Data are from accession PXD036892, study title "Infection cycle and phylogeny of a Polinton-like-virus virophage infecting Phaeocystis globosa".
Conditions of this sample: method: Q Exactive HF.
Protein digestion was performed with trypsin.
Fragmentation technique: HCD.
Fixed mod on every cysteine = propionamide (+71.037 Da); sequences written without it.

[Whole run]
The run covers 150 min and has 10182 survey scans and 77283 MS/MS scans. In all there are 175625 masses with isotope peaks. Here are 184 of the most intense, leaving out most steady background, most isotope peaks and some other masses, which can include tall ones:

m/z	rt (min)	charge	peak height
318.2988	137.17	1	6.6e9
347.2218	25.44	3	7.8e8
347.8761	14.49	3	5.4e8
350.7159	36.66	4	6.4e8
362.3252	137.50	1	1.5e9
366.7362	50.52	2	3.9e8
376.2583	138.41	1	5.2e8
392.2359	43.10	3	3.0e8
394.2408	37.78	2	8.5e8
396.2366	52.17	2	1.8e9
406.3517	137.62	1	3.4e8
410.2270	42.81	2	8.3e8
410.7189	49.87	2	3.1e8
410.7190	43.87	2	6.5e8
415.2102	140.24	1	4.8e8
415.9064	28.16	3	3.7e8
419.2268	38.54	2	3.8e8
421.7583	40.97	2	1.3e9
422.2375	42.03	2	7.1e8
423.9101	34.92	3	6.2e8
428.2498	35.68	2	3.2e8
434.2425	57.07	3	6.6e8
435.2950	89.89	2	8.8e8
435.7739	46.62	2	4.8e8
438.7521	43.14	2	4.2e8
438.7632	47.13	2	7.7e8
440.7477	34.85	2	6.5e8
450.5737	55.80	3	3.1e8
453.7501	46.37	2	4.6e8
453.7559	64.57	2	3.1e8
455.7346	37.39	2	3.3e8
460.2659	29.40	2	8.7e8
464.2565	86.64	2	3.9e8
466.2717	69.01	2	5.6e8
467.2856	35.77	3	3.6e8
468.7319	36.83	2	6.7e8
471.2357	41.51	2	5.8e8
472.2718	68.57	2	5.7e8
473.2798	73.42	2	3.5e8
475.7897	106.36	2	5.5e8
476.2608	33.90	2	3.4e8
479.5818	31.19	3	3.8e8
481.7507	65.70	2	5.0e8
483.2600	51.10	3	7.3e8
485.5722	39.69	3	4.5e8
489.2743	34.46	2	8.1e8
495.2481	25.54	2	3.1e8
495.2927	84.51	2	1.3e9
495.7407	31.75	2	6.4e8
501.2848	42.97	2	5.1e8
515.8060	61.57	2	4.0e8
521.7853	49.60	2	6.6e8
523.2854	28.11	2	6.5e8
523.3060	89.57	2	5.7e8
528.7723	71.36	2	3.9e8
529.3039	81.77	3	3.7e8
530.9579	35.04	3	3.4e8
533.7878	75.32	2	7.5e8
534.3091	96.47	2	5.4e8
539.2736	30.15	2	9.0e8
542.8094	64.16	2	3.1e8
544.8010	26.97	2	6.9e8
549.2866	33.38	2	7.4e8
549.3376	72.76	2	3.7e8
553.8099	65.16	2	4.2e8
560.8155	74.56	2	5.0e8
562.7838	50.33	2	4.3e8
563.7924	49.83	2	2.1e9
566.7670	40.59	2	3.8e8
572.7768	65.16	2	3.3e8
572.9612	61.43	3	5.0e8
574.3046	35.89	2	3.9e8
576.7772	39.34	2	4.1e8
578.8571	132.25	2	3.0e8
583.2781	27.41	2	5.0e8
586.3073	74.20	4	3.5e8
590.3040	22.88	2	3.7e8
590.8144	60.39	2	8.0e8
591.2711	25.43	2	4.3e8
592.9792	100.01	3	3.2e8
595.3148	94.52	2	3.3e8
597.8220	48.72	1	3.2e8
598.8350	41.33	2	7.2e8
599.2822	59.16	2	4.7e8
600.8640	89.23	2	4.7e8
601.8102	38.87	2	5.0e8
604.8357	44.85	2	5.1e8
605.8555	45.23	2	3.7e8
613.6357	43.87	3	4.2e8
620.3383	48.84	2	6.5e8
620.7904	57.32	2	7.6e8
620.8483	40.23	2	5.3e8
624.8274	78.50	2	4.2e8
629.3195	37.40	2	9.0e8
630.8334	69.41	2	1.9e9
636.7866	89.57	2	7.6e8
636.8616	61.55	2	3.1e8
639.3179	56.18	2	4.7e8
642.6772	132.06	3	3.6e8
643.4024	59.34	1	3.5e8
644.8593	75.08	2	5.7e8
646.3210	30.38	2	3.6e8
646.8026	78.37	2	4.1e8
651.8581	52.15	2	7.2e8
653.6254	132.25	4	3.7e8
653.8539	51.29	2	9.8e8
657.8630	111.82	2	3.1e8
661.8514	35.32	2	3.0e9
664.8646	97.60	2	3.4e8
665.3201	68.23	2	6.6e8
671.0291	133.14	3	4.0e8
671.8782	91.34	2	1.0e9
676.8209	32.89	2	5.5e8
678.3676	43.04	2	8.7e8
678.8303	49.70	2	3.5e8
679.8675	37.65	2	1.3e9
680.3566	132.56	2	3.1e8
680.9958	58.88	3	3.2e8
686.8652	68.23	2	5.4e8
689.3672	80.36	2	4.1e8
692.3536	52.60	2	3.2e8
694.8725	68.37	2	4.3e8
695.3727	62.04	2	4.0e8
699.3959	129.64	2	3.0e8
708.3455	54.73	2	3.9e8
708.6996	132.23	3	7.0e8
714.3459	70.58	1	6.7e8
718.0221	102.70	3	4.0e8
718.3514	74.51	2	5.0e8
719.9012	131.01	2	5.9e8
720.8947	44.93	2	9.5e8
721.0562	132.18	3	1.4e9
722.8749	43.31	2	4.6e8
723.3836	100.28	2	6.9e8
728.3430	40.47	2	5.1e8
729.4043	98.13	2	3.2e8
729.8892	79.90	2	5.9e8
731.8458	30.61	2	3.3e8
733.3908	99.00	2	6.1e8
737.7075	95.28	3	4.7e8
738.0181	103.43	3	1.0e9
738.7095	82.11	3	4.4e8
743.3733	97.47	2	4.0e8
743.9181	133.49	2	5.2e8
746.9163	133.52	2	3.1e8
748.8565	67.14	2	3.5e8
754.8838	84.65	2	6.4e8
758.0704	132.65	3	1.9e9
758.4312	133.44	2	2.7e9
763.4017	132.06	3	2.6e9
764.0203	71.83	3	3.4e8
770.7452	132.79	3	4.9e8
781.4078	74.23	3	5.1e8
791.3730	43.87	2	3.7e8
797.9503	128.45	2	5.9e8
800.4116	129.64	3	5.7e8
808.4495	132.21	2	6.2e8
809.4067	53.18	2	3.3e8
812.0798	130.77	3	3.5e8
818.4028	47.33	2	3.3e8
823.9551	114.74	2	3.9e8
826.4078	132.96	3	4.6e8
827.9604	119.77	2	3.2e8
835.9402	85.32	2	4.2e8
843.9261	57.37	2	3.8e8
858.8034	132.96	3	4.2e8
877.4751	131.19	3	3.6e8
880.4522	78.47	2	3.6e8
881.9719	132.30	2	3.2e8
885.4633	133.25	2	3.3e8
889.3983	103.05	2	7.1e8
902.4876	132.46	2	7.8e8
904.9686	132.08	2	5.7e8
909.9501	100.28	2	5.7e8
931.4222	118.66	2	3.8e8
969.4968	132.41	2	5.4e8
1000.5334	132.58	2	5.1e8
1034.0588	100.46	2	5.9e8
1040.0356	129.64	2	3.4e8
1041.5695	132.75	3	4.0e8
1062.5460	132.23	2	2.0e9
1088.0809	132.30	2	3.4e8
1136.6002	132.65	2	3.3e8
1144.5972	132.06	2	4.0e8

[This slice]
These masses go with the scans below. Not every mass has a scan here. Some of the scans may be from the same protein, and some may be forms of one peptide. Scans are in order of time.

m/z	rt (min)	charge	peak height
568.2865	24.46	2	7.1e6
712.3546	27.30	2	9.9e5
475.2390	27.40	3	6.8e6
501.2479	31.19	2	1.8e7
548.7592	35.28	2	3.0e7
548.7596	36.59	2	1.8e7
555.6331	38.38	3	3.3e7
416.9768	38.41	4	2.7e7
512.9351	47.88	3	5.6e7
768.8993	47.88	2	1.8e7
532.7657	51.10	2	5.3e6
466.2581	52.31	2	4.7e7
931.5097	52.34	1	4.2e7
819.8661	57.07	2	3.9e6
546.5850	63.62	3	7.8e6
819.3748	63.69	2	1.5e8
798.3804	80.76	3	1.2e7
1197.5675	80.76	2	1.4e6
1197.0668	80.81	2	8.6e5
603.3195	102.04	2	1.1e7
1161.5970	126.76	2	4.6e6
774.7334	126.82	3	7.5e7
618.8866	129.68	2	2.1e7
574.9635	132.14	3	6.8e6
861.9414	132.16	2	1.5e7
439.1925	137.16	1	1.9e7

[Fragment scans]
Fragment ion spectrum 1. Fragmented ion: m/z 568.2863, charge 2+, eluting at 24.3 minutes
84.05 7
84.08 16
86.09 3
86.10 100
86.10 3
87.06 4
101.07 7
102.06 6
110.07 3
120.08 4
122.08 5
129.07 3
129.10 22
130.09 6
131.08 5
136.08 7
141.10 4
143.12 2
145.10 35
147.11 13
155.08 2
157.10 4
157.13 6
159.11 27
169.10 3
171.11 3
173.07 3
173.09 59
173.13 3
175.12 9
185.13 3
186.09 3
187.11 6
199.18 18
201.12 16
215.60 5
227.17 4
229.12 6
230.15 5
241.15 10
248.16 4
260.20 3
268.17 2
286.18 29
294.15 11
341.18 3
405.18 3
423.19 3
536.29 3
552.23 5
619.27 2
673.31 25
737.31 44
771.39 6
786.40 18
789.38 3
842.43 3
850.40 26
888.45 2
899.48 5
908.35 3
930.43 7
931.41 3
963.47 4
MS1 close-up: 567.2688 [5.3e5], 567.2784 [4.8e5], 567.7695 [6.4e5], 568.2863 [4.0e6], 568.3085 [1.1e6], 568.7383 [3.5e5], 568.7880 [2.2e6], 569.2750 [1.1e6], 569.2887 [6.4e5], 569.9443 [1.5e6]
Peak annotations: y1 at 147.11, y2 at 294.15, y3 at 423.19, y4 at 552.23, y6 at 737.31, y7 at 850.40, y8 at 963.47, b2 at 173.09, b3 at 286.18, y1-H2O at 129.10, y1-NH3 at 130.09, y2-CH4SO at 230.15, y3-H2O at 405.18, y6-CH4SO at 673.31, y7-CH4SO at 786.40, y8-CH4SO at 899.48, b2-H2O at 155.08, b3-H2O at 268.17, a2 at 145.10, int(IG-CO) at 143.12, int(AI-CO) at 157.13, int(IG) at 171.11, int(AI) at 185.13, int(GQ) at 186.09, int(II-CO) at 199.18, int(II) at 227.17, immonium E-H2O at 84.05, immonium K-NH3 at 84.08, immonium L/I at 86.10, immonium Q at 101.07, immonium E at 102.06
Sequences that fit:
- TAIIGQEEM[+15.9949]K | 99%

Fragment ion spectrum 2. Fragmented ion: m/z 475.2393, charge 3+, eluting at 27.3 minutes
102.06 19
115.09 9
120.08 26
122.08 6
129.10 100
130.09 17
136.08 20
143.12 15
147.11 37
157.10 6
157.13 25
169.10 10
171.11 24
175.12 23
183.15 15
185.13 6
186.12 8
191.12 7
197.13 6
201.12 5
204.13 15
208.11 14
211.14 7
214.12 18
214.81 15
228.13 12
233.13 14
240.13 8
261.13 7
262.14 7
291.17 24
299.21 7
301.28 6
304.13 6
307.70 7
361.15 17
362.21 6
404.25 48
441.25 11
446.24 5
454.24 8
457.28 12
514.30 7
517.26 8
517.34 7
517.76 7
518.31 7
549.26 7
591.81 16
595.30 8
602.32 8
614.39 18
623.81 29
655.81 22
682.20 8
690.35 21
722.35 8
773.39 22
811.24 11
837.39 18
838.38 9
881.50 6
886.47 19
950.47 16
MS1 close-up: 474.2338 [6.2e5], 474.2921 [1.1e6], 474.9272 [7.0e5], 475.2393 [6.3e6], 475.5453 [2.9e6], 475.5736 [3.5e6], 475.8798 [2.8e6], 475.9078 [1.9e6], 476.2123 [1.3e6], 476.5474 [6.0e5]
Peak annotations: y1 at 147.11, y2 at 204.13, y4 at 362.21, y5 at 518.31, y7 at 690.35, y8 at 837.39, y9 at 950.47, y10²⁺ at 549.26, y13²⁺ at 655.81, b2 at 171.11, b3 at 228.13, y1-H2O at 129.10, y1-NH3 at 130.09, y2-H2O at 186.12, y8-CH4SO at 773.39, y9-CH4SO at 886.47, y10-CH4SO²⁺ at 517.26, y13-CH4SO²⁺ at 623.81, a2 at 143.12, int(GGV) at 214.12, int(GVM[+15.9949]) at 304.13, int(GGVM[+15.9949]) at 361.15
Sequences that fit:
- IGGVM[+15.9949]IM[+15.9949]GDRGTGK | 99%

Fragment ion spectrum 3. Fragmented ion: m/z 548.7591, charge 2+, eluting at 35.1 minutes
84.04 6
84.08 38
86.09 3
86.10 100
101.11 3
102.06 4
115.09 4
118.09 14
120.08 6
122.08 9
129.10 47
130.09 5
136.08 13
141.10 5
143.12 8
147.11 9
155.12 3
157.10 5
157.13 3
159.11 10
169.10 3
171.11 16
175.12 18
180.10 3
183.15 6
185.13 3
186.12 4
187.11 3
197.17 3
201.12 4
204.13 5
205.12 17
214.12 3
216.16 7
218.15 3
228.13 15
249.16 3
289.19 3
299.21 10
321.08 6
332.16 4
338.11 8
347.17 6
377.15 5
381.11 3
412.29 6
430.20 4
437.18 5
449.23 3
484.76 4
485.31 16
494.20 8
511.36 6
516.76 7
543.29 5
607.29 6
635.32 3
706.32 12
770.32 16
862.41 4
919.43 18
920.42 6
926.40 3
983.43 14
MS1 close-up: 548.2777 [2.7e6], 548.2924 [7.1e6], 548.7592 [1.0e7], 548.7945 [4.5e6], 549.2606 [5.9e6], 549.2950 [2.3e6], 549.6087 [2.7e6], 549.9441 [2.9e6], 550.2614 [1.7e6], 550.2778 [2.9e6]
Peak annotations: y1 at 175.12, y3 at 347.17, y4 at 494.20, y5 at 607.29, y6 at 770.32, y8 at 926.40, y9 at 983.43, b2 at 171.11, b3 at 228.13, y4-CH4SO at 430.20, y5-CH4SO at 543.29, y6-CH4SO at 706.32, y6-NH3²⁺ at 377.15, y8-CH4SO at 862.41, y9-CH4SO at 919.43, a2 at 143.12, p-CH4SO²⁺ at 516.76, int(GGV) at 214.12, immonium L/I at 86.10
Sequences that fit:
- IGGVM[+31.9898]IM[+15.9949]GDR | 90%

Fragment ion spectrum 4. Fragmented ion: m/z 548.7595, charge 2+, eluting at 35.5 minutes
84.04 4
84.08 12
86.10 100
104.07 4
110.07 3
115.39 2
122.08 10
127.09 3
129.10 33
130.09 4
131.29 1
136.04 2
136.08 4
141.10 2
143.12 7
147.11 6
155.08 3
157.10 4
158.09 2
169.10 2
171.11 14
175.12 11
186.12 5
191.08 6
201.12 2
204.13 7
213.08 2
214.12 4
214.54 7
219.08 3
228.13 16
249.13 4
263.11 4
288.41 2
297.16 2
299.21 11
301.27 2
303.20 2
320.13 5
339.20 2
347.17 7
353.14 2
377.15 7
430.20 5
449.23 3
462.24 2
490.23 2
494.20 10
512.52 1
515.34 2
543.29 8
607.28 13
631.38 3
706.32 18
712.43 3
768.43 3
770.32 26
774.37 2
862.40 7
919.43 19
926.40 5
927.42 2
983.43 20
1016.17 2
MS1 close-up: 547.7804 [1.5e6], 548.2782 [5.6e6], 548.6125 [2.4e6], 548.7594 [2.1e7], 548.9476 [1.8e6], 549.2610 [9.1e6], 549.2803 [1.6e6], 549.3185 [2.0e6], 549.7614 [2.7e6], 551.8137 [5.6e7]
Same precursor as scan 3 and at about the same time. The peaks in common include that scan's b3, y1, y3, y4, y5, y6, y8 and y9.
Peak annotations: y1 at 175.12, y3 at 347.17, y4 at 494.20, y5 at 607.28, y6 at 770.32, y8 at 926.40, y9 at 983.43, b2 at 171.11, b3 at 228.13, y1-NH3 at 158.09, y4-CH4SO at 430.20, y5-CH4SO at 543.29, y6-CH4SO at 706.32, y6-NH3²⁺ at 377.15, y8-CH4SO at 862.40, y9-CH4SO at 919.43, a2 at 143.12, int(GV-CO) at 129.10, int(GV) at 157.10, int(GGV) at 214.12, int(VM[+31.9898]) at 263.11, int(GVM[+31.9898]) at 320.13, immonium L/I at 86.10
Sequences that fit:
- IGGVM[+31.9898]IM[+15.9949]GDR | 90%

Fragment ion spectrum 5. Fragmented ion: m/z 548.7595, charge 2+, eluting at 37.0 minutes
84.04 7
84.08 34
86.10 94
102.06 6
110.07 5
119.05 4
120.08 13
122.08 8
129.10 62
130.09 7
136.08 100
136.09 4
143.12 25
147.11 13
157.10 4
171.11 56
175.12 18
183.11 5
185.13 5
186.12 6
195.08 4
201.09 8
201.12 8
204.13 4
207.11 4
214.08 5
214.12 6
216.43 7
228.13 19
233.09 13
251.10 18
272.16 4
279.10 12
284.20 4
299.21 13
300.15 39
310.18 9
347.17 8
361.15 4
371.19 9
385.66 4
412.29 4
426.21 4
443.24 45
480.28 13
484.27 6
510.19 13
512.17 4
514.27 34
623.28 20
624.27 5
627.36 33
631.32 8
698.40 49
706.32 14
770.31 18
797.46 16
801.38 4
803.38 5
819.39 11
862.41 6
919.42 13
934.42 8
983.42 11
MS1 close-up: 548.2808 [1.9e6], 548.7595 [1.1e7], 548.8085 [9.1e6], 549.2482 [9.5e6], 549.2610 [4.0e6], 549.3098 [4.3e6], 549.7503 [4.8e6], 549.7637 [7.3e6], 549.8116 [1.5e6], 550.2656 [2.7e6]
The same precursor as scan 4, but 2 min later. A modification may sit on another residue here, which would move the fragments between the two sites. The peaks in common include that scan's b2, b3, y1, y3, y6 and y9.
Peak annotations: y1 at 175.12, y3 at 347.17, y4 at 510.19, y5 at 623.28, y6 at 770.31, y6²⁺ at 385.66, y9 at 983.42, b2 at 171.11, b3 at 228.13, y6-CH4SO at 706.32, y8-CH4SO at 862.41, y9-CH4SO at 919.42, a2 at 143.12, int(GGV) at 214.12, int(GGVM[+15.9949]) at 361.15, immonium L/I at 86.10
Sequences that fit:
- IGGVM[+15.9949]IM[+31.9898]GDR | 90%

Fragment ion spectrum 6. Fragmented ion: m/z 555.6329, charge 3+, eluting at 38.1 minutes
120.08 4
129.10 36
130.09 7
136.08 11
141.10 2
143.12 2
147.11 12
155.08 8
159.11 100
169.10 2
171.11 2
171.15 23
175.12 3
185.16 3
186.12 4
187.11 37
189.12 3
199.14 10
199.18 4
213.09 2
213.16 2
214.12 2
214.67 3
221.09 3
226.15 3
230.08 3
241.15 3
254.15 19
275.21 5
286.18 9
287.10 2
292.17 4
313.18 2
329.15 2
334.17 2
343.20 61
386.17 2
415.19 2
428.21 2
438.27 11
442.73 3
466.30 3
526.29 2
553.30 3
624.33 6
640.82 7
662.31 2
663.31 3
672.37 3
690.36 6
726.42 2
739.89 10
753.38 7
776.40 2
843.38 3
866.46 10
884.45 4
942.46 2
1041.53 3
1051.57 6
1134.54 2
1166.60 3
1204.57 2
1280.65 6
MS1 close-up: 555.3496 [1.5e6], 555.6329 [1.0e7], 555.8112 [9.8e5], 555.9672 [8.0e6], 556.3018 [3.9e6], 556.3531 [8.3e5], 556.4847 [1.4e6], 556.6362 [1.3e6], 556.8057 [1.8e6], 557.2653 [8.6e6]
Peak annotations: y1 at 147.11, y2 at 275.21, y3 at 438.27, y4 at 553.30, y5 at 624.33, y6 at 753.38, y7 at 866.46, y9 at 1051.57, y9²⁺ at 526.29, y10 at 1166.60, y11 at 1280.65, y11²⁺ at 640.82, y12²⁺ at 690.36, y13²⁺ at 739.89, b2 at 187.11, b3 at 286.18, y1-H2O at 129.10, y1-NH3 at 130.09, b2-H2O at 169.10, a2 at 159.11, int(VV-CO) at 171.15, int(GK) at 186.12, int(VV) at 199.14, int(VN) at 214.12, int(ND) at 230.08, int(NDG) at 287.10, int(YK) at 292.17, int(VVN) at 313.18, int(VND) at 329.15, int(VNDG) at 386.17, int(NDGK) at 415.19, int(VVND) at 428.21, immonium Y at 136.08
Sequences that fit:
- SVVVNDGKLEADYKK | 99%

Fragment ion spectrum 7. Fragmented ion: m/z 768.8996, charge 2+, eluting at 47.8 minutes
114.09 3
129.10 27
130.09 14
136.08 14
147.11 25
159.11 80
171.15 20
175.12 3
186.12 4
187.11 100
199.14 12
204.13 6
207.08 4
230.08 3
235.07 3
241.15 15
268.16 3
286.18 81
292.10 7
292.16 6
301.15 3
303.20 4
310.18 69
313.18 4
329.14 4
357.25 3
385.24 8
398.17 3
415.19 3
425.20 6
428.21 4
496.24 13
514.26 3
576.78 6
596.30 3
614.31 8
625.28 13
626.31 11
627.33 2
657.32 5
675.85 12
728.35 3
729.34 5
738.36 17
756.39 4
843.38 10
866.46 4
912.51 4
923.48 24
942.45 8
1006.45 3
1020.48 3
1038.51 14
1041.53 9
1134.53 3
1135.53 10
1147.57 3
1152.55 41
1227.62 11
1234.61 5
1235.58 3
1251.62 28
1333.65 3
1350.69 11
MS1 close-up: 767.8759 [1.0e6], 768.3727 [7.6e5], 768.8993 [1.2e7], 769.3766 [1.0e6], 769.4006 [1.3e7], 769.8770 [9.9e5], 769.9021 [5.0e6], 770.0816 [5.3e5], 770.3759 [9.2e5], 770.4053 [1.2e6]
Against scan 6, the neutral mass is about 128.09 Da lighter. Recurring here: scan 6's b2, b3 and y1. Moved by the same mass: scan 6's y3 to 310.18 (y2 here), y4 to 425.20 (y3 here), y5 to 496.24 (y4 here), y6 to 625.28 (y5 here), y7 to 738.36 (y6 here).
Peak annotations: y1 at 147.11, y2 at 310.18, y3 at 425.20, y4 at 496.24, y5 at 625.28, y6 at 738.36, y7 at 866.46, y8 at 923.48, y9 at 1038.51, y10 at 1152.55, y10²⁺ at 576.78, y11 at 1251.62, y11²⁺ at 626.31, y12 at 1350.69, y12²⁺ at 675.85, b2 at 187.11, b3 at 286.18, b4 at 385.24, b6 at 614.31, b9 at 912.51, b12 at 1227.62, y1-H2O at 129.10, y1-NH3 at 130.09, y2-H2O at 292.16, y10-H2O at 1134.53, y10-NH3 at 1135.53, y12-NH3 at 1333.65, b3-H2O at 268.16, b6-H2O at 596.30, a2 at 159.11, a4 at 357.25, int(VV-CO) at 171.15, int(GK) at 186.12, int(VV) at 199.14, int(ND) at 230.08, int(DGK) at 301.15, int(VVN) at 313.18, int(VND) at 329.14, int(NDGK) at 415.19, immonium Y at 136.08
Sequences that fit:
- SVVVNDGKLEADYK | 99%

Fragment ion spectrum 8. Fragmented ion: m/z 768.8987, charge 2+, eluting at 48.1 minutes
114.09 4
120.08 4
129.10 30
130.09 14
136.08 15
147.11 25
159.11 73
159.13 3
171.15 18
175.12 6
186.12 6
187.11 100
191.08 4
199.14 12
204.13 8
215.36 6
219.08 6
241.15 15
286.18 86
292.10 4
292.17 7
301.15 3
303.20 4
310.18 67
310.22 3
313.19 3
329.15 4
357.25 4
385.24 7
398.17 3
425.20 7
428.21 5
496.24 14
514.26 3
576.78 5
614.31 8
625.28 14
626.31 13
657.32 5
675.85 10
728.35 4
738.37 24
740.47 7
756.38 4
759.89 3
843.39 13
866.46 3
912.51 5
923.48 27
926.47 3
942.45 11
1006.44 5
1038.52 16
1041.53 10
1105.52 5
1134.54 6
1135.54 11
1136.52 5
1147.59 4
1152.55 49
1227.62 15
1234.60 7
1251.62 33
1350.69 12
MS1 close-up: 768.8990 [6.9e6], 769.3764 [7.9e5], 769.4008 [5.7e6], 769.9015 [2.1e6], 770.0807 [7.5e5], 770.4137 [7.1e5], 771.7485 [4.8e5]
The same precursor as scan 7 and at about the same time. Recurring here: that scan's y8, y9, y10, y10²⁺, y11, y11²⁺, y12 and y12²⁺.
Peak annotations: y1 at 147.11, y2 at 310.18, y3 at 425.20, y4 at 496.24, y5 at 625.28, y6 at 738.37, y7 at 866.46, y8 at 923.48, y9 at 1038.52, y10 at 1152.55, y10²⁺ at 576.78, y11 at 1251.62, y11²⁺ at 626.31, y12 at 1350.69, y12²⁺ at 675.85, b2 at 187.11, b3 at 286.18, b4 at 385.24, b6 at 614.31, b9 at 912.51, b12 at 1227.62, y1-H2O at 129.10, y1-NH3 at 130.09, y2-H2O at 292.17, y10-H2O at 1134.54, y11-NH3 at 1234.60, a2 at 159.11, a4 at 357.25, p-H2O²⁺ at 759.89, int(VV-CO) at 171.15, int(GK) at 186.12, int(VV) at 199.14, int(DGK) at 301.15, int(VVN) at 313.19, int(VND) at 329.15, int(VVND) at 428.21, immonium Y at 136.08
Sequences that fit:
- SVVVNDGKLEADYK | 99%

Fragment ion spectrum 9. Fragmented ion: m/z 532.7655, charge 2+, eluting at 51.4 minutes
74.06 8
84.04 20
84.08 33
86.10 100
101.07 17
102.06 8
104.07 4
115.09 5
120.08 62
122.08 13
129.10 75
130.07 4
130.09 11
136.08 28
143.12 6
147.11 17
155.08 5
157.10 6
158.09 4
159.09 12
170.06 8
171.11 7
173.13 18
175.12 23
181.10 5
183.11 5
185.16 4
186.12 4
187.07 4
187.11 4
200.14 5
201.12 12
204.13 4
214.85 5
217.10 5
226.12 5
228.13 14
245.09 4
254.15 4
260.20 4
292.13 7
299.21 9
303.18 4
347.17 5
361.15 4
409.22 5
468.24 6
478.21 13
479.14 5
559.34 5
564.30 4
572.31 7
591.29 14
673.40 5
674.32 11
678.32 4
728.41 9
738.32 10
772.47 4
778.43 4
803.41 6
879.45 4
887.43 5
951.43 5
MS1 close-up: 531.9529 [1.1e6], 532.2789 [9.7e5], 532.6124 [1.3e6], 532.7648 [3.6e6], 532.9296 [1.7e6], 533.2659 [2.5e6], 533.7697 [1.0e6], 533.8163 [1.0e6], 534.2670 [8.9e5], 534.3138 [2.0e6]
Relative to scan 3, the neutral mass is about 31.99 Da lighter. Recurring here: that scan's b2, b3, y1 and y3. Shifted by that mass: that scan's y6 to 738.32, y9 to 951.43.
Peak annotations: y1 at 175.12, y3 at 347.17, y4 at 478.21, y5 at 591.29, y6 at 738.32, y9 at 951.43, b2 at 171.11, b3 at 228.13, y1-NH3 at 158.09, y6-NH3²⁺ at 361.15, y9-CH4SO at 887.43, a2 at 143.12, a3 at 200.14, immonium L/I at 86.10
Sequences that fit:
- IGGVM[+15.9949]IMGDR | 99%

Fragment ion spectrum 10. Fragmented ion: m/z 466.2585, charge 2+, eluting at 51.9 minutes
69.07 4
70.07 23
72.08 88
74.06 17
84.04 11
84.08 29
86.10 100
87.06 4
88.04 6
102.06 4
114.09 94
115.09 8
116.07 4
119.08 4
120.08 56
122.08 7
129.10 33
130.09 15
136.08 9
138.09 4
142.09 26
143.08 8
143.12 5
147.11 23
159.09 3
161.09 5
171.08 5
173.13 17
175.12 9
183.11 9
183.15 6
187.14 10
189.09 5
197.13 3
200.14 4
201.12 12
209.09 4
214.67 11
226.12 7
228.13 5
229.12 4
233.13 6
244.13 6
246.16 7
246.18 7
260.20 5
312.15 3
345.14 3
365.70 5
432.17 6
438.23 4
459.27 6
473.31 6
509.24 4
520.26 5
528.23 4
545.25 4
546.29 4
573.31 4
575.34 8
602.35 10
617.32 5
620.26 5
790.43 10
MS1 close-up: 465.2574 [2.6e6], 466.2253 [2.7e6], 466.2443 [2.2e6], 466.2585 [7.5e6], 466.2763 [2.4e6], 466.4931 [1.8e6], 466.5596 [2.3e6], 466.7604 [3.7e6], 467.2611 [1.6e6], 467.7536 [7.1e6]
Peak annotations: y1 at 147.11, y2 at 246.18, y4 at 473.31, y5 at 602.35, y7 at 790.43, b1 at 142.09, b2 at 229.12, y1-H2O at 129.10, y1-NH3 at 130.09, b3-H2O at 312.15, a1 at 114.09, a2 at 201.12, int(ST-CO) at 161.09, int(ST-H2O) at 171.08, int(ST) at 189.09, int(NI-CO) at 200.14, int(NI) at 228.13, int(TEN) at 345.14, int(STEN) at 432.17, immonium V at 72.08, immonium T at 74.06, immonium E-H2O at 84.04, immonium K-NH3 at 84.08, immonium L/I at 86.10, immonium N at 87.06, immonium E at 102.06
Sequences that fit:
- [+42.0106]-VSTENIVK | 99%

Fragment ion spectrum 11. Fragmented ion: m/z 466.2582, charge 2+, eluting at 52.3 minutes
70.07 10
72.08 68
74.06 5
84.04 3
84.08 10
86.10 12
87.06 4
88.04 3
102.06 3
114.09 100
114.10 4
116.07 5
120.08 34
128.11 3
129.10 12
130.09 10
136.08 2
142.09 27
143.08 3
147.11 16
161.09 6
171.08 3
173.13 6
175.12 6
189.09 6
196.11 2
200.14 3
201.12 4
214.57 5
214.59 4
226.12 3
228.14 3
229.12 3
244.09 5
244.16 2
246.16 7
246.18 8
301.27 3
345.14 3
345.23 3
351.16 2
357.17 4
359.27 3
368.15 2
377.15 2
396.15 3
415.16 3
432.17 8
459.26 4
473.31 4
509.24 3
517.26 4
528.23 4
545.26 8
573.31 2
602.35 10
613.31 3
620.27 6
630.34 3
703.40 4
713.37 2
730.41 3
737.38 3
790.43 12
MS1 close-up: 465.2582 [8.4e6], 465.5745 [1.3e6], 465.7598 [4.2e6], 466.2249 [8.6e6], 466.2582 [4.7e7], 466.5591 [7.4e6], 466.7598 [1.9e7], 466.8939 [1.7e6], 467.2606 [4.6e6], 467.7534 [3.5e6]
Same precursor as scan 10 and at about the same time. Shared peaks include scan 10's b1, b2, y1, y2, y4, y5 and y7.
Peak annotations: y1 at 147.11, y2 at 246.18, y3 at 359.27, y4 at 473.31, y5 at 602.35, y6 at 703.40, y7 at 790.43, b1 at 142.09, b2 at 229.12, y1-H2O at 129.10, y1-NH3 at 130.09, a1 at 114.09, a2 at 201.12, int(ST-CO) at 161.09, int(ST-H2O) at 171.08, int(ST) at 189.09, int(NI-CO) at 200.14, int(NI) at 228.14, int(EN) at 244.09, int(TEN) at 345.14, int(ENI) at 357.17, int(STEN) at 432.17, immonium V at 72.08, immonium T at 74.06, immonium E-H2O at 84.04, immonium K-NH3 at 84.08, immonium L/I at 86.10, immonium N at 87.06, immonium E at 102.06
Sequences that fit:
- [+42.0106]-VSTENIVK | 99%

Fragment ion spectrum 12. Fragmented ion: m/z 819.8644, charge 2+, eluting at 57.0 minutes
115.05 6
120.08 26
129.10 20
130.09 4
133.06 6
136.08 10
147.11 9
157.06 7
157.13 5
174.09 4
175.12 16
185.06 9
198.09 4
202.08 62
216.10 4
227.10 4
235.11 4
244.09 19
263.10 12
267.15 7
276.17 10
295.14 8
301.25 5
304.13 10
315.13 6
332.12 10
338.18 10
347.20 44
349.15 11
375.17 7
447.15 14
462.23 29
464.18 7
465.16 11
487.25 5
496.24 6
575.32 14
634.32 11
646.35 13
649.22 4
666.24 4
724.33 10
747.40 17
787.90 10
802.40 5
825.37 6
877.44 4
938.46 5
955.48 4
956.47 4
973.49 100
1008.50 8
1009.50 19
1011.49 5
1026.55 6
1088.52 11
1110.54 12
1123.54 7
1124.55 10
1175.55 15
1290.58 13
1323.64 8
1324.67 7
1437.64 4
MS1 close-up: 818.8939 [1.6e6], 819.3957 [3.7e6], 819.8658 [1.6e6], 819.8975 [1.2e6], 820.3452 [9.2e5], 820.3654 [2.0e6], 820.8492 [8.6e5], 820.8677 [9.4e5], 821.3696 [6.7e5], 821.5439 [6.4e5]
Peak annotations: y1 at 175.12, y2 at 276.17, y3 at 347.20, y4 at 462.23, y5 at 575.32, y6 at 646.35, y7 at 747.40, y9 at 973.49, y9²⁺ at 487.25, y10 at 1088.52, y11 at 1175.55, y12 at 1290.58, y13 at 1437.64, b2 at 202.08, b3 at 349.15, b4 at 464.18, y9-H2O at 955.48, y9-NH3 at 956.47, b2-NH3 at 185.06, b3-NH3 at 332.12, b4-NH3 at 447.15, a2 at 174.09, int(PE) at 227.10, int(FD-CO) at 235.11, int(FD) at 263.10, int(FDSD) at 465.16, immonium F at 120.08
Sequences that fit:
- SNFDSDPETALN[+0.9840]ATR | 99%

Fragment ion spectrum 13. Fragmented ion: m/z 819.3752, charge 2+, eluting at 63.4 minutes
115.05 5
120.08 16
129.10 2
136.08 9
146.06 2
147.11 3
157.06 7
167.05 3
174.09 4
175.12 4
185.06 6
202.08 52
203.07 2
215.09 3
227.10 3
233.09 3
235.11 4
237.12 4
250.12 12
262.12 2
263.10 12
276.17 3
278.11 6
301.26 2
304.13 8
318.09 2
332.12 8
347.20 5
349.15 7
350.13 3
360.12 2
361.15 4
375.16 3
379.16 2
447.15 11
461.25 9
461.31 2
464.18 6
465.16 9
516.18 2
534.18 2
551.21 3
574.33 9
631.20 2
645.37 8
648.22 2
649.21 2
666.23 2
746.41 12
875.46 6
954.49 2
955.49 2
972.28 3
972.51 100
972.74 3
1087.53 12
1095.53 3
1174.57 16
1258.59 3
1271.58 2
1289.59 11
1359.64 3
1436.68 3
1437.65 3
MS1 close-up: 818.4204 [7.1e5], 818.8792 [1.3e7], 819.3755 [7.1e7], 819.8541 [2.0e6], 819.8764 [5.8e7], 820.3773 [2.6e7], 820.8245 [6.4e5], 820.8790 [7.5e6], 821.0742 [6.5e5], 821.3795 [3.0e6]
Against scan 12, this peptide measures about 0.98 Da lighter. The peaks in common include scan 12's b2, b3, b4, y1, y2 and y3. Moved by the same mass: that scan's y4 to 461.25, y5 to 574.33, y6 to 645.37, y7 to 746.41, y9 to 972.51.
Peak annotations: y1 at 175.12, y2 at 276.17, y3 at 347.20, y4 at 461.25, y5 at 574.33, y6 at 645.37, y7 at 746.41, y8 at 875.46, y9 at 972.51, y10 at 1087.53, y11 at 1174.57, y12 at 1289.59, b2 at 202.08, b3 at 349.15, b4 at 464.18, b5 at 551.21, b6 at 666.23, y9-H2O at 954.49, y9-NH3 at 955.49, y12-H2O at 1271.58, b2-NH3 at 185.06, b3-NH3 at 332.12, b4-NH3 at 447.15, b5-NH3 at 534.18, b6-H2O at 648.22, b6-NH3 at 649.21, a2 at 174.09, int(DS) at 203.07, int(PE) at 227.10, int(FD-CO) at 235.11, int(NF) at 262.12, int(FD) at 263.10, int(DSD) at 318.09, int(FDS) at 350.13, int(FDSD) at 465.16, immonium F at 120.08
Sequences that fit:
- SNFDSDPETALNATR | 99%

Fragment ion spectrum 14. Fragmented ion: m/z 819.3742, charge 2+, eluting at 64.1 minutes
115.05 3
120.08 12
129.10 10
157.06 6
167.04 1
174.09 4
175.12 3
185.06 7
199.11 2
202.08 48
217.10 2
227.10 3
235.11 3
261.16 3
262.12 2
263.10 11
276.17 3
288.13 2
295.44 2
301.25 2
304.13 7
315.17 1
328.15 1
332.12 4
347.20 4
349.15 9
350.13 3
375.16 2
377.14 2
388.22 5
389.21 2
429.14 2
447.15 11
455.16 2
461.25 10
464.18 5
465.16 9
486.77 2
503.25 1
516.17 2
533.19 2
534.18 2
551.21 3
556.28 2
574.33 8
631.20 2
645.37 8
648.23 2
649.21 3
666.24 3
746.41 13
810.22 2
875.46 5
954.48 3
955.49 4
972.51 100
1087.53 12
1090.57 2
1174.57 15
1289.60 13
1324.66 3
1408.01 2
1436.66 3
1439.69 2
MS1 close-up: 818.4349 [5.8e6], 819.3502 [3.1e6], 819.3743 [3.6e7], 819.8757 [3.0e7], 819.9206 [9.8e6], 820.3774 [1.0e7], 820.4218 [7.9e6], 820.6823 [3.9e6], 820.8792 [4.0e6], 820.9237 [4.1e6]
Same precursor as scan 13. Recurring here: scan 13's y5, y6, y7, y8, y9, y10, y11 and y12.
Peak annotations: y1 at 175.12, y2 at 276.17, y3 at 347.20, y4 at 461.25, y5 at 574.33, y6 at 645.37, y7 at 746.41, y8 at 875.46, y9 at 972.51, y9²⁺ at 486.77, y10 at 1087.53, y11 at 1174.57, y12 at 1289.60, y13 at 1436.66, b2 at 202.08, b3 at 349.15, b4 at 464.18, b5 at 551.21, b6 at 666.24, y9-NH3 at 955.49, b2-NH3 at 185.06, b3-NH3 at 332.12, b4-NH3 at 447.15, b5-NH3 at 534.18, b6-H2O at 648.23, b6-NH3 at 649.21, a2 at 174.09, int(PE-CO) at 199.11, int(PE) at 227.10, int(FD-CO) at 235.11, int(NF) at 262.12, int(FD) at 263.10, int(FDS) at 350.13, int(NFD) at 377.14, int(FDSD) at 465.16, immonium F at 120.08
Sequences that fit:
- SNFDSDPETALNATR | 99%

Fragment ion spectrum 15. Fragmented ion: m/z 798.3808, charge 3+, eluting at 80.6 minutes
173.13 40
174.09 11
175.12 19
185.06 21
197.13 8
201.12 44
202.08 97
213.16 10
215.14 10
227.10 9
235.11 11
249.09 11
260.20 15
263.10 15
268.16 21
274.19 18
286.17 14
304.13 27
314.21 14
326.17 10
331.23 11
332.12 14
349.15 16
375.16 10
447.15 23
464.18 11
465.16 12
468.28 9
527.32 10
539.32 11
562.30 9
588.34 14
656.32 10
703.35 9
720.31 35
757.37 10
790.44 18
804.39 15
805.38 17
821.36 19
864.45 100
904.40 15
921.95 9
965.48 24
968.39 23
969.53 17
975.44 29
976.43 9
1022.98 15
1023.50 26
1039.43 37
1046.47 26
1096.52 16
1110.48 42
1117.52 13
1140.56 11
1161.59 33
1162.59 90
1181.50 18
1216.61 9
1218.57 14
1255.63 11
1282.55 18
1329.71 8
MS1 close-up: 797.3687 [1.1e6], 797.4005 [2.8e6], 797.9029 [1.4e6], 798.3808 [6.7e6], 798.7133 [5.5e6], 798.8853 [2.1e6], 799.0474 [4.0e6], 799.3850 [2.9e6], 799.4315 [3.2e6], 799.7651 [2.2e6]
Relative to scan 13, this peptide measures about 755.38 Da heavier. Recurring here: scan 13's b2, b3 and b4. Moved by the same mass: scan 13's y4 to 1216.61 (y11 here), y5 to 1329.71 (y12 here).
Peak annotations: y2 at 260.20, y3 at 331.23, y5 at 588.34, y11 at 1216.61, y12 at 1329.71, y16²⁺ at 864.45, y17²⁺ at 921.95, y18²⁺ at 965.48, y19²⁺ at 1022.98, y20²⁺ at 1096.52, b2 at 202.08, b3 at 349.15, b4 at 464.18, y3-NH3 at 314.21, y7-NH3 at 757.37, b2-NH3 at 185.06, b3-NH3 at 332.12, b4-NH3 at 447.15, a2 at 174.09, int(TAL-H2O) at 268.16, int(TAL) at 286.17, int(FDSD) at 465.16
Sequences that fit:
- SNFDSDPETALNATRADQEALK | 90%

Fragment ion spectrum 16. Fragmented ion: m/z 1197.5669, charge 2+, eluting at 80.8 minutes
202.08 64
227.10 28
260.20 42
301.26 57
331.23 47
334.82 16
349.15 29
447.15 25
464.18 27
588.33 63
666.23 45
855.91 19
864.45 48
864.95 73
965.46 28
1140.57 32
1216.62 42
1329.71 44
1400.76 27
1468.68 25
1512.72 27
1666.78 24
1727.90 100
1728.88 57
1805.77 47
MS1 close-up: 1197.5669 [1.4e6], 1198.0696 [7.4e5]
Peak annotations: y2 at 260.20, y3 at 331.23, y5 at 588.33, y11 at 1216.62, y12 at 1329.71, y13 at 1400.76, y16 at 1727.90, y16²⁺ at 864.45, b2 at 202.08, b3 at 349.15, b4 at 464.18, b6 at 666.23, b17 at 1805.77, b4-NH3 at 447.15, int(PE) at 227.10, y16²⁺ isotope at 864.95
Sequences that fit:
- SNFDSDPETALNATRADQEALK at M+1 | 90%

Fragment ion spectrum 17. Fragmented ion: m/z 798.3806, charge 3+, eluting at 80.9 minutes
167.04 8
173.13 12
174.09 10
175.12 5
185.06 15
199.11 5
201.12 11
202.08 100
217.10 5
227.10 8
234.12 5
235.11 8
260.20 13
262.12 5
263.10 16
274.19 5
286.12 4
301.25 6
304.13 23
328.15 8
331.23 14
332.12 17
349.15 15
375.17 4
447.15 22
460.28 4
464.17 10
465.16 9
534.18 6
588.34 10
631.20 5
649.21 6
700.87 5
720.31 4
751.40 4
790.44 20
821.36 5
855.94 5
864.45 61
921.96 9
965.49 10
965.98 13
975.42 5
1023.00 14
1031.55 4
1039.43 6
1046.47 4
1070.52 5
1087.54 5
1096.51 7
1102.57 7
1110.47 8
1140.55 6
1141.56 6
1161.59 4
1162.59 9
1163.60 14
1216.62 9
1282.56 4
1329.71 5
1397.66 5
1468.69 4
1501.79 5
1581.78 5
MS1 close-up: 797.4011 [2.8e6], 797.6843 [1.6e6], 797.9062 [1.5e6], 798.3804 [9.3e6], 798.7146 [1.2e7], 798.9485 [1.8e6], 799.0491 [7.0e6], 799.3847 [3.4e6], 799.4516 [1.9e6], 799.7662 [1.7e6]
Same precursor as scan 15 and at about the same time. Recurring here: that scan's y5, y11, y12, y16²⁺, y17²⁺, y18²⁺, y19²⁺ and y20²⁺.
Peak annotations: y2 at 260.20, y3 at 331.23, y4 at 460.28, y5 at 588.34, y9 at 1031.55, y10 at 1102.57, y11 at 1216.62, y12 at 1329.71, y13²⁺ at 700.87, y14 at 1501.79, y14²⁺ at 751.40, y16²⁺ at 864.45, y17²⁺ at 921.96, y18²⁺ at 965.49, y19²⁺ at 1023.00, y20²⁺ at 1096.51, b2 at 202.08, b3 at 349.15, b4 at 464.17, y16-NH3²⁺ at 855.94, y20-H2O²⁺ at 1087.54, b2-NH3 at 185.06, b3-NH3 at 332.12, b4-NH3 at 447.15, b5-NH3 at 534.18, b6-NH3 at 649.21, a2 at 174.09, int(PE-CO) at 199.11, int(PE) at 227.10, int(NF-CO) at 234.12, int(FD-CO) at 235.11, int(NF) at 262.12, int(FD) at 263.10, int(PET) at 328.15, int(FDSD) at 465.16
Sequences that fit:
- SNFDSDPETALNATRADQEALK | 99%

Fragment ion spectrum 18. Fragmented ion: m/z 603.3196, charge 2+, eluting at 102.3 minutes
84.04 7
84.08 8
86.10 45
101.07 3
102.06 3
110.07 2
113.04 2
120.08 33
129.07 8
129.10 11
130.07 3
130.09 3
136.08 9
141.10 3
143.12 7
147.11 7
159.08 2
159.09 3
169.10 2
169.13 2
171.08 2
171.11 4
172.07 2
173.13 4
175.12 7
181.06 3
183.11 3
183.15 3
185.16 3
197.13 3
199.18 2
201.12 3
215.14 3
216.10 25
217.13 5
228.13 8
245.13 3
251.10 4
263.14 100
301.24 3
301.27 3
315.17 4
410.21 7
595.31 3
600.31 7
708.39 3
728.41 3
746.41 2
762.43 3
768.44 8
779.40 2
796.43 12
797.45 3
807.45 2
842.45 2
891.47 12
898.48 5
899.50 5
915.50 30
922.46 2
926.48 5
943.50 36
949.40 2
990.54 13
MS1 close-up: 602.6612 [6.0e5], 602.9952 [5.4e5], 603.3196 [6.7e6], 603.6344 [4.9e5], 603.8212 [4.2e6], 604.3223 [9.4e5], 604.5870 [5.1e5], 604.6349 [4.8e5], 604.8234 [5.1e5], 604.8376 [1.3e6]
Peak annotations: y2 at 263.14, y3 at 410.21, y6 at 762.43, y7 at 891.47, y8 at 990.54, b2 at 216.10, b3 at 315.17, b5 at 600.31, b7 at 796.43, b8 at 943.50, y2-H2O at 245.13, b7-NH3 at 779.40, b8-NH3 at 926.48, a7 at 768.44, a8 at 915.50, int(PV-CO) at 169.13, int(PV) at 197.13, immonium E-H2O at 84.04, immonium E at 102.06, immonium F at 120.08
Sequences that fit:
- TNVERPVFPF | 99%

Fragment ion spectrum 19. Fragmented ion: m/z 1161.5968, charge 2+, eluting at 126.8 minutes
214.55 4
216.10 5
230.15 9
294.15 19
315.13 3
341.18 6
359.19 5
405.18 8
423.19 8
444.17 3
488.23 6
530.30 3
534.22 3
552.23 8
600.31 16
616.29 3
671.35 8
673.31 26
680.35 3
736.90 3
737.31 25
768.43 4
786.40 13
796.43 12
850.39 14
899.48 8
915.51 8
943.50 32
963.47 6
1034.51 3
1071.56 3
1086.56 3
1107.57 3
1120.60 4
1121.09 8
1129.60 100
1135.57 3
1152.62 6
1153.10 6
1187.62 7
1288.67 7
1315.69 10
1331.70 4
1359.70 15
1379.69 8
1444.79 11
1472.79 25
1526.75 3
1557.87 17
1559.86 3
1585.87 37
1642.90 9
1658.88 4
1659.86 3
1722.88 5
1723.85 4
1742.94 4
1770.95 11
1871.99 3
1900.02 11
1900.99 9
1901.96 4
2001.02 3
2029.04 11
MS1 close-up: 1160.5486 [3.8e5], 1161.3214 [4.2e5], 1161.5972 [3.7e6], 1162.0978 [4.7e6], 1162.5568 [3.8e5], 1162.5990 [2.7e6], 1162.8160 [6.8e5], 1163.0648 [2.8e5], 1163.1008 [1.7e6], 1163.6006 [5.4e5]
Relative to scan 1, this peptide measures about 1186.62 Da heavier. Shared peaks include that scan's y2, y3, y4, y6, y7 and y8. Shifted by that mass: that scan's b2 to 1359.70 (b12 here), b3 to 1472.79 (b13 here).
Peak annotations: y2 at 294.15, y3 at 423.19, y4 at 552.23, y6 at 737.31, y7 at 850.39, y8 at 963.47, y9 at 1034.51, y10 at 1135.57, y12 at 1379.69, y13 at 1526.75, y15 at 1722.88, b2 at 216.10, b5 at 600.31, b7 at 796.43, b8 at 943.50, b10 at 1187.62, b11 at 1288.67, b12 at 1359.70, b12²⁺ at 680.35, b13 at 1472.79, b13²⁺ at 736.90, b14 at 1585.87, b15 at 1642.90, b16 at 1770.95, b17 at 1900.02, b18 at 2029.04, y2-CH4SO at 230.15, y3-CH4SO at 359.19, y3-H2O at 405.18, y4-CH4SO at 488.23, y4-H2O at 534.22, y5-CH4SO at 616.29, y6-CH4SO at 673.31, y7-CH4SO at 786.40, y8-CH4SO at 899.48, y10-CH4SO at 1071.56, y12-CH4SO at 1315.69, y15-CH4SO at 1658.88, b12-H2O²⁺ at 671.35, a8 at 915.51, a13 at 1444.79, a14 at 1557.87, a17 at 1871.99, p-CH4SO²⁺ at 1129.60, int(GQE) at 315.13, int(GQEE) at 444.17, int(PFTAI) at 530.30
Sequences that fit:
- TNVERPVFPFTAIIGQEEM[+15.9949]K | 99%

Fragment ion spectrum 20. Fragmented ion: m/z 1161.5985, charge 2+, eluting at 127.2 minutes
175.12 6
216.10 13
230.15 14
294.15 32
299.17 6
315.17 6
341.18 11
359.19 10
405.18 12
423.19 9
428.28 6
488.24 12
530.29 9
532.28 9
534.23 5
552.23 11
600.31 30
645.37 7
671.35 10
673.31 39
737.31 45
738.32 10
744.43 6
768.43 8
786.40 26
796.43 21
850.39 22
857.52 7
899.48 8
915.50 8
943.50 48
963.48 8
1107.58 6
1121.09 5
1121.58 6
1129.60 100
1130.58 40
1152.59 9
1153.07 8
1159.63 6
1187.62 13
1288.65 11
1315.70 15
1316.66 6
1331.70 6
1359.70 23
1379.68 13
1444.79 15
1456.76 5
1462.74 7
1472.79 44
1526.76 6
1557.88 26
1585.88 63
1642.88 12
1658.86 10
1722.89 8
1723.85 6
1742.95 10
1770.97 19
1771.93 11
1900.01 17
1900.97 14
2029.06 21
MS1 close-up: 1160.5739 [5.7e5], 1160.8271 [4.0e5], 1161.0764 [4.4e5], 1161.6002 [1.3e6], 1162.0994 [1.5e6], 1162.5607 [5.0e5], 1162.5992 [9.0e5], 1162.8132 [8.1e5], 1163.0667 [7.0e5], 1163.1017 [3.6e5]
The same precursor as scan 19 and at about the same time. The peaks in common include that scan's y3, y4, y6, y7, y8, y12, y13 and y15.
Peak annotations: y2 at 294.15, y3 at 423.19, y4 at 552.23, y6 at 737.31, y7 at 850.39, y8 at 963.48, y12 at 1379.68, y13 at 1526.76, y15 at 1722.89, b2 at 216.10, b3 at 315.17, b5 at 600.31, b7 at 796.43, b8 at 943.50, b10 at 1187.62, b12 at 1359.70, b13 at 1472.79, b14 at 1585.88, b15 at 1642.88, b16 at 1770.97, b17 at 1900.01, b18 at 2029.06, y2-CH4SO at 230.15, y3-CH4SO at 359.19, y3-H2O at 405.18, y4-CH4SO at 488.24, y4-H2O at 534.23, y6-CH4SO at 673.31, y7-CH4SO at 786.40, y8-CH4SO at 899.48, b12-H2O²⁺ at 671.35, a8 at 915.50, a10 at 1159.63, a12 at 1331.70, a13 at 1444.79, a14 at 1557.88, a16 at 1742.95, p-CH4SO²⁺ at 1129.60, p-H2O²⁺ at 1152.59, p-NH3²⁺ at 1153.07, int(IGQ) at 299.17, int(PFTAI) at 530.29
Sequences that fit:
- TNVERPVFPFTAIIGQEEM[+15.9949]K | 99%

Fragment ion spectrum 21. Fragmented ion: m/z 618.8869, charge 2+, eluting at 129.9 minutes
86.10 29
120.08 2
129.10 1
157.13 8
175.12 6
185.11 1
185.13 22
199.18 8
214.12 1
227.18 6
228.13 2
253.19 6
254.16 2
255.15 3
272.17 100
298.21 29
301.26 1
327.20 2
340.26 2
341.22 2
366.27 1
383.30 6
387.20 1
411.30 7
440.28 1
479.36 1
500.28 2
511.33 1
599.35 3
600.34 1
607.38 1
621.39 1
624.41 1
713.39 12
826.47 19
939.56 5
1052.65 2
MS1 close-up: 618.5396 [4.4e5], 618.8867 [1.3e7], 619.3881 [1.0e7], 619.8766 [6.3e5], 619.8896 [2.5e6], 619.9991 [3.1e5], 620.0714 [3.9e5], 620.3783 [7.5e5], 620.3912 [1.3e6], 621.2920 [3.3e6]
Peak annotations: y1 at 175.12, y2 at 272.17, y3 at 387.20, y4 at 500.28, y5 at 599.35, y6 at 713.39, y7 at 826.47, y8 at 939.56, y9 at 1052.65, b2 at 185.13, b3 at 298.21, b4 at 411.30, y2-H2O at 254.16, y2-NH3 at 255.15, b6-NH3 at 621.39, a2 at 157.13, a4 at 383.30, int(LI-CO) at 199.18, int(NV) at 214.12, int(LI) at 227.18, int(LN) at 228.13, int(LNV) at 327.20, int(LIL) at 340.26, int(ILN) at 341.22, int(ILNV) at 440.28, immonium L/I at 86.10
Sequences that fit:
- LALILNVIDPR | 99%

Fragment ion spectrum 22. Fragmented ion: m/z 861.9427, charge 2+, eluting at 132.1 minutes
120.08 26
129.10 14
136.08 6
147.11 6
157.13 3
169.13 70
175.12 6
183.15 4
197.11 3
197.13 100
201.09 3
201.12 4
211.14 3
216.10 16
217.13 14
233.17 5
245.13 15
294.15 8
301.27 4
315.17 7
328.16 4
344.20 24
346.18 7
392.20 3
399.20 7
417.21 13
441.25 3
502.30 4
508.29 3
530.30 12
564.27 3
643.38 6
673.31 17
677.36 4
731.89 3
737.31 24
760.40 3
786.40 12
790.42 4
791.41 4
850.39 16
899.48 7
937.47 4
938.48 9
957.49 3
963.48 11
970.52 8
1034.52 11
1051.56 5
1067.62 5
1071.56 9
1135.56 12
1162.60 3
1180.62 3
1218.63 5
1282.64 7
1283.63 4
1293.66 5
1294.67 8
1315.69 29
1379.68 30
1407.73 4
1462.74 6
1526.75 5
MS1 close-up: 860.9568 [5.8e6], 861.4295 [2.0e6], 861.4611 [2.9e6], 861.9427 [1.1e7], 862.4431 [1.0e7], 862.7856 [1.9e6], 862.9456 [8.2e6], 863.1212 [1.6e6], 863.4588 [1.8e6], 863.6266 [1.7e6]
Against scan 1, the neutral mass is about 587.31 Da heavier. The peaks in common include that scan's y1, y2, y6, y7 and y8. Moved by the same mass: that scan's b2 to 760.40 (b7 here).
Peak annotations: y1 at 147.11, y2 at 294.15, y6 at 737.31, y7 at 850.39, y8 at 963.48, y9 at 1034.52, y10 at 1135.56, y11 at 1282.64, y12 at 1379.68, y13 at 1526.75, b2 at 197.13, b3 at 344.20, b4 at 441.25, b7 at 760.40, y1-H2O at 129.10, y6-CH4SO at 673.31, y7-CH4SO at 786.40, y8-CH4SO at 899.48, y9-CH4SO at 970.52, y10-CH4SO at 1071.56, y11-CH4SO at 1218.63, y12-CH4SO at 1315.69, a2 at 169.13, int(FP-CO) at 217.13, int(FP) at 245.13, int(PFT-H2O) at 328.16, int(PFT) at 346.18, int(FPF) at 392.20, int(PFTA) at 417.21, int(PFTAI) at 530.30, int(PFTAII) at 643.38, immonium F at 120.08
Sequences that fit:
- PVFPFTAIIGQEEM[+15.9949]K | 99%

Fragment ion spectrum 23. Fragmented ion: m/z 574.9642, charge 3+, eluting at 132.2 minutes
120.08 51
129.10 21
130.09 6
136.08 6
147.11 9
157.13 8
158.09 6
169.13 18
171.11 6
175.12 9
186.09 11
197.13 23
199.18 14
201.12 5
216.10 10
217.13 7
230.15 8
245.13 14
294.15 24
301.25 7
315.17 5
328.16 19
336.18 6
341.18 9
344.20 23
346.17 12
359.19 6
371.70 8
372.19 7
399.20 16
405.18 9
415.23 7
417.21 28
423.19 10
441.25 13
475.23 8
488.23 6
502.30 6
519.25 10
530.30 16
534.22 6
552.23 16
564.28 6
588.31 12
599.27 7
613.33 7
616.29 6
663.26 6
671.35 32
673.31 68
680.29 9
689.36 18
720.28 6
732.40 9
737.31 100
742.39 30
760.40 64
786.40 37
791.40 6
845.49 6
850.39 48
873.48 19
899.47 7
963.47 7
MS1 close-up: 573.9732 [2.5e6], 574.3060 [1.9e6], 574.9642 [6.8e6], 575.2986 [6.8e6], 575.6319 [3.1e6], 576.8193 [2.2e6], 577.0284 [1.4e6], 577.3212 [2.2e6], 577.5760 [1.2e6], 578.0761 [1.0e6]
Same neutral mass as scan 22, in a different charge state and at about the same time. Recurring here: that scan's b3, b4, b7, y1, y2, y6, y7 and y8.
Peak annotations: y1 at 147.11, y2 at 294.15, y3 at 423.19, y4 at 552.23, y5 at 680.29, y6 at 737.31, y7 at 850.39, y8 at 963.47, b2 at 197.13, b3 at 344.20, b4 at 441.25, b5 at 588.31, b6 at 689.36, b7 at 760.40, b8 at 873.48, y1-H2O at 129.10, y1-NH3 at 130.09, y2-CH4SO at 230.15, y3-CH4SO at 359.19, y3-H2O at 405.18, y4-CH4SO at 488.23, y4-H2O at 534.22, y5-CH4SO at 616.29, y5-NH3 at 663.26, y6-CH4SO at 673.31, y6-NH3 at 720.28, y7-CH4SO at 786.40, b6-H2O at 671.35, b7-H2O at 742.39, a2 at 169.13, a7 at 732.40, a8 at 845.49, int(GQ-CO) at 158.09, int(IG) at 171.11, int(GQ) at 186.09, int(FP-CO) at 217.13, int(FP) at 245.13, int(PFT-H2O) at 328.16, int(PFT) at 346.17, int(PFTA) at 417.21, int(PFTAI) at 530.30, immonium F at 120.08
Sequences that fit:
- PVFPFTAIIGQEEM[+15.9949]K | 99%

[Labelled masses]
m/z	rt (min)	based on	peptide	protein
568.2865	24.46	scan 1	TAIIGQEEM[+15.9949]K	chlL
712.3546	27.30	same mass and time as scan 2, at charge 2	IGGVM[+15.9949]IM[+15.9949]GDRGTGK	chlL
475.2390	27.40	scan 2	IGGVM[+15.9949]IM[+15.9949]GDRGTGK	chlL
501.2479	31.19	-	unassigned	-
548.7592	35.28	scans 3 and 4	IGGVM[+31.9898]IM[+15.9949]GDR	chlL
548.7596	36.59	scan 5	IGGVM[+15.9949]IM[+31.9898]GDR	chlL
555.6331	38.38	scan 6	SVVVNDGKLEADYKK	chlL
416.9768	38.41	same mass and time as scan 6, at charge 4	SVVVNDGKLEADYKK	chlL
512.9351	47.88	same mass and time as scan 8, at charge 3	SVVVNDGKLEADYK	chlL
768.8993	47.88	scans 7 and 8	SVVVNDGKLEADYK	chlL
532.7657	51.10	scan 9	IGGVM[+15.9949]IMGDR	chlL
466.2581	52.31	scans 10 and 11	[+42.0106]-VSTENIVK	chlL
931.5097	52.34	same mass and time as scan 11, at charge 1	[+42.0106]-VSTENIVK	chlL
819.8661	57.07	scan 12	SNFDSDPETALN[+0.9840]ATR	a variant or close relative of chlL
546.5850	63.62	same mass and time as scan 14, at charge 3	SNFDSDPETALNATR	a variant or close relative of chlL
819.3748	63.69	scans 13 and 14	SNFDSDPETALNATR	a variant or close relative of chlL
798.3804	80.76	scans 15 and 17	SNFDSDPETALNATRADQEALK	a variant or close relative of chlL
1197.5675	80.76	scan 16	SNFDSDPETALNATRADQEALK at M+1	a variant or close relative of chlL
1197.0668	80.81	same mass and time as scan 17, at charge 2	SNFDSDPETALNATRADQEALK	a variant or close relative of chlL
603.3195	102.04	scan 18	TNVERPVFPF	chlL
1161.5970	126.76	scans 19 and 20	TNVERPVFPFTAIIGQEEM[+15.9949]K	chlL
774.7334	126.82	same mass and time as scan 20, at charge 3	TNVERPVFPFTAIIGQEEM[+15.9949]K	chlL
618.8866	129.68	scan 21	LALILNVIDPR	chlL
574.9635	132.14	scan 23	PVFPFTAIIGQEEM[+15.9949]K	chlL
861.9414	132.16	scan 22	PVFPFTAIIGQEEM[+15.9949]K	chlL
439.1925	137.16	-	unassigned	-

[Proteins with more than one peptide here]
- Scans 1, 2, 3, 4, 5, 6, 7, 8, 9, 10, 11, 12, 13, 14, 15, 16, 17, 18, 19, 20, 21, 22 and 23: 12 peptides of Mg-protoporphyrin IX chelatase (chlL, R9ZSC9, Phaeocystis globosa) or of its close relatives.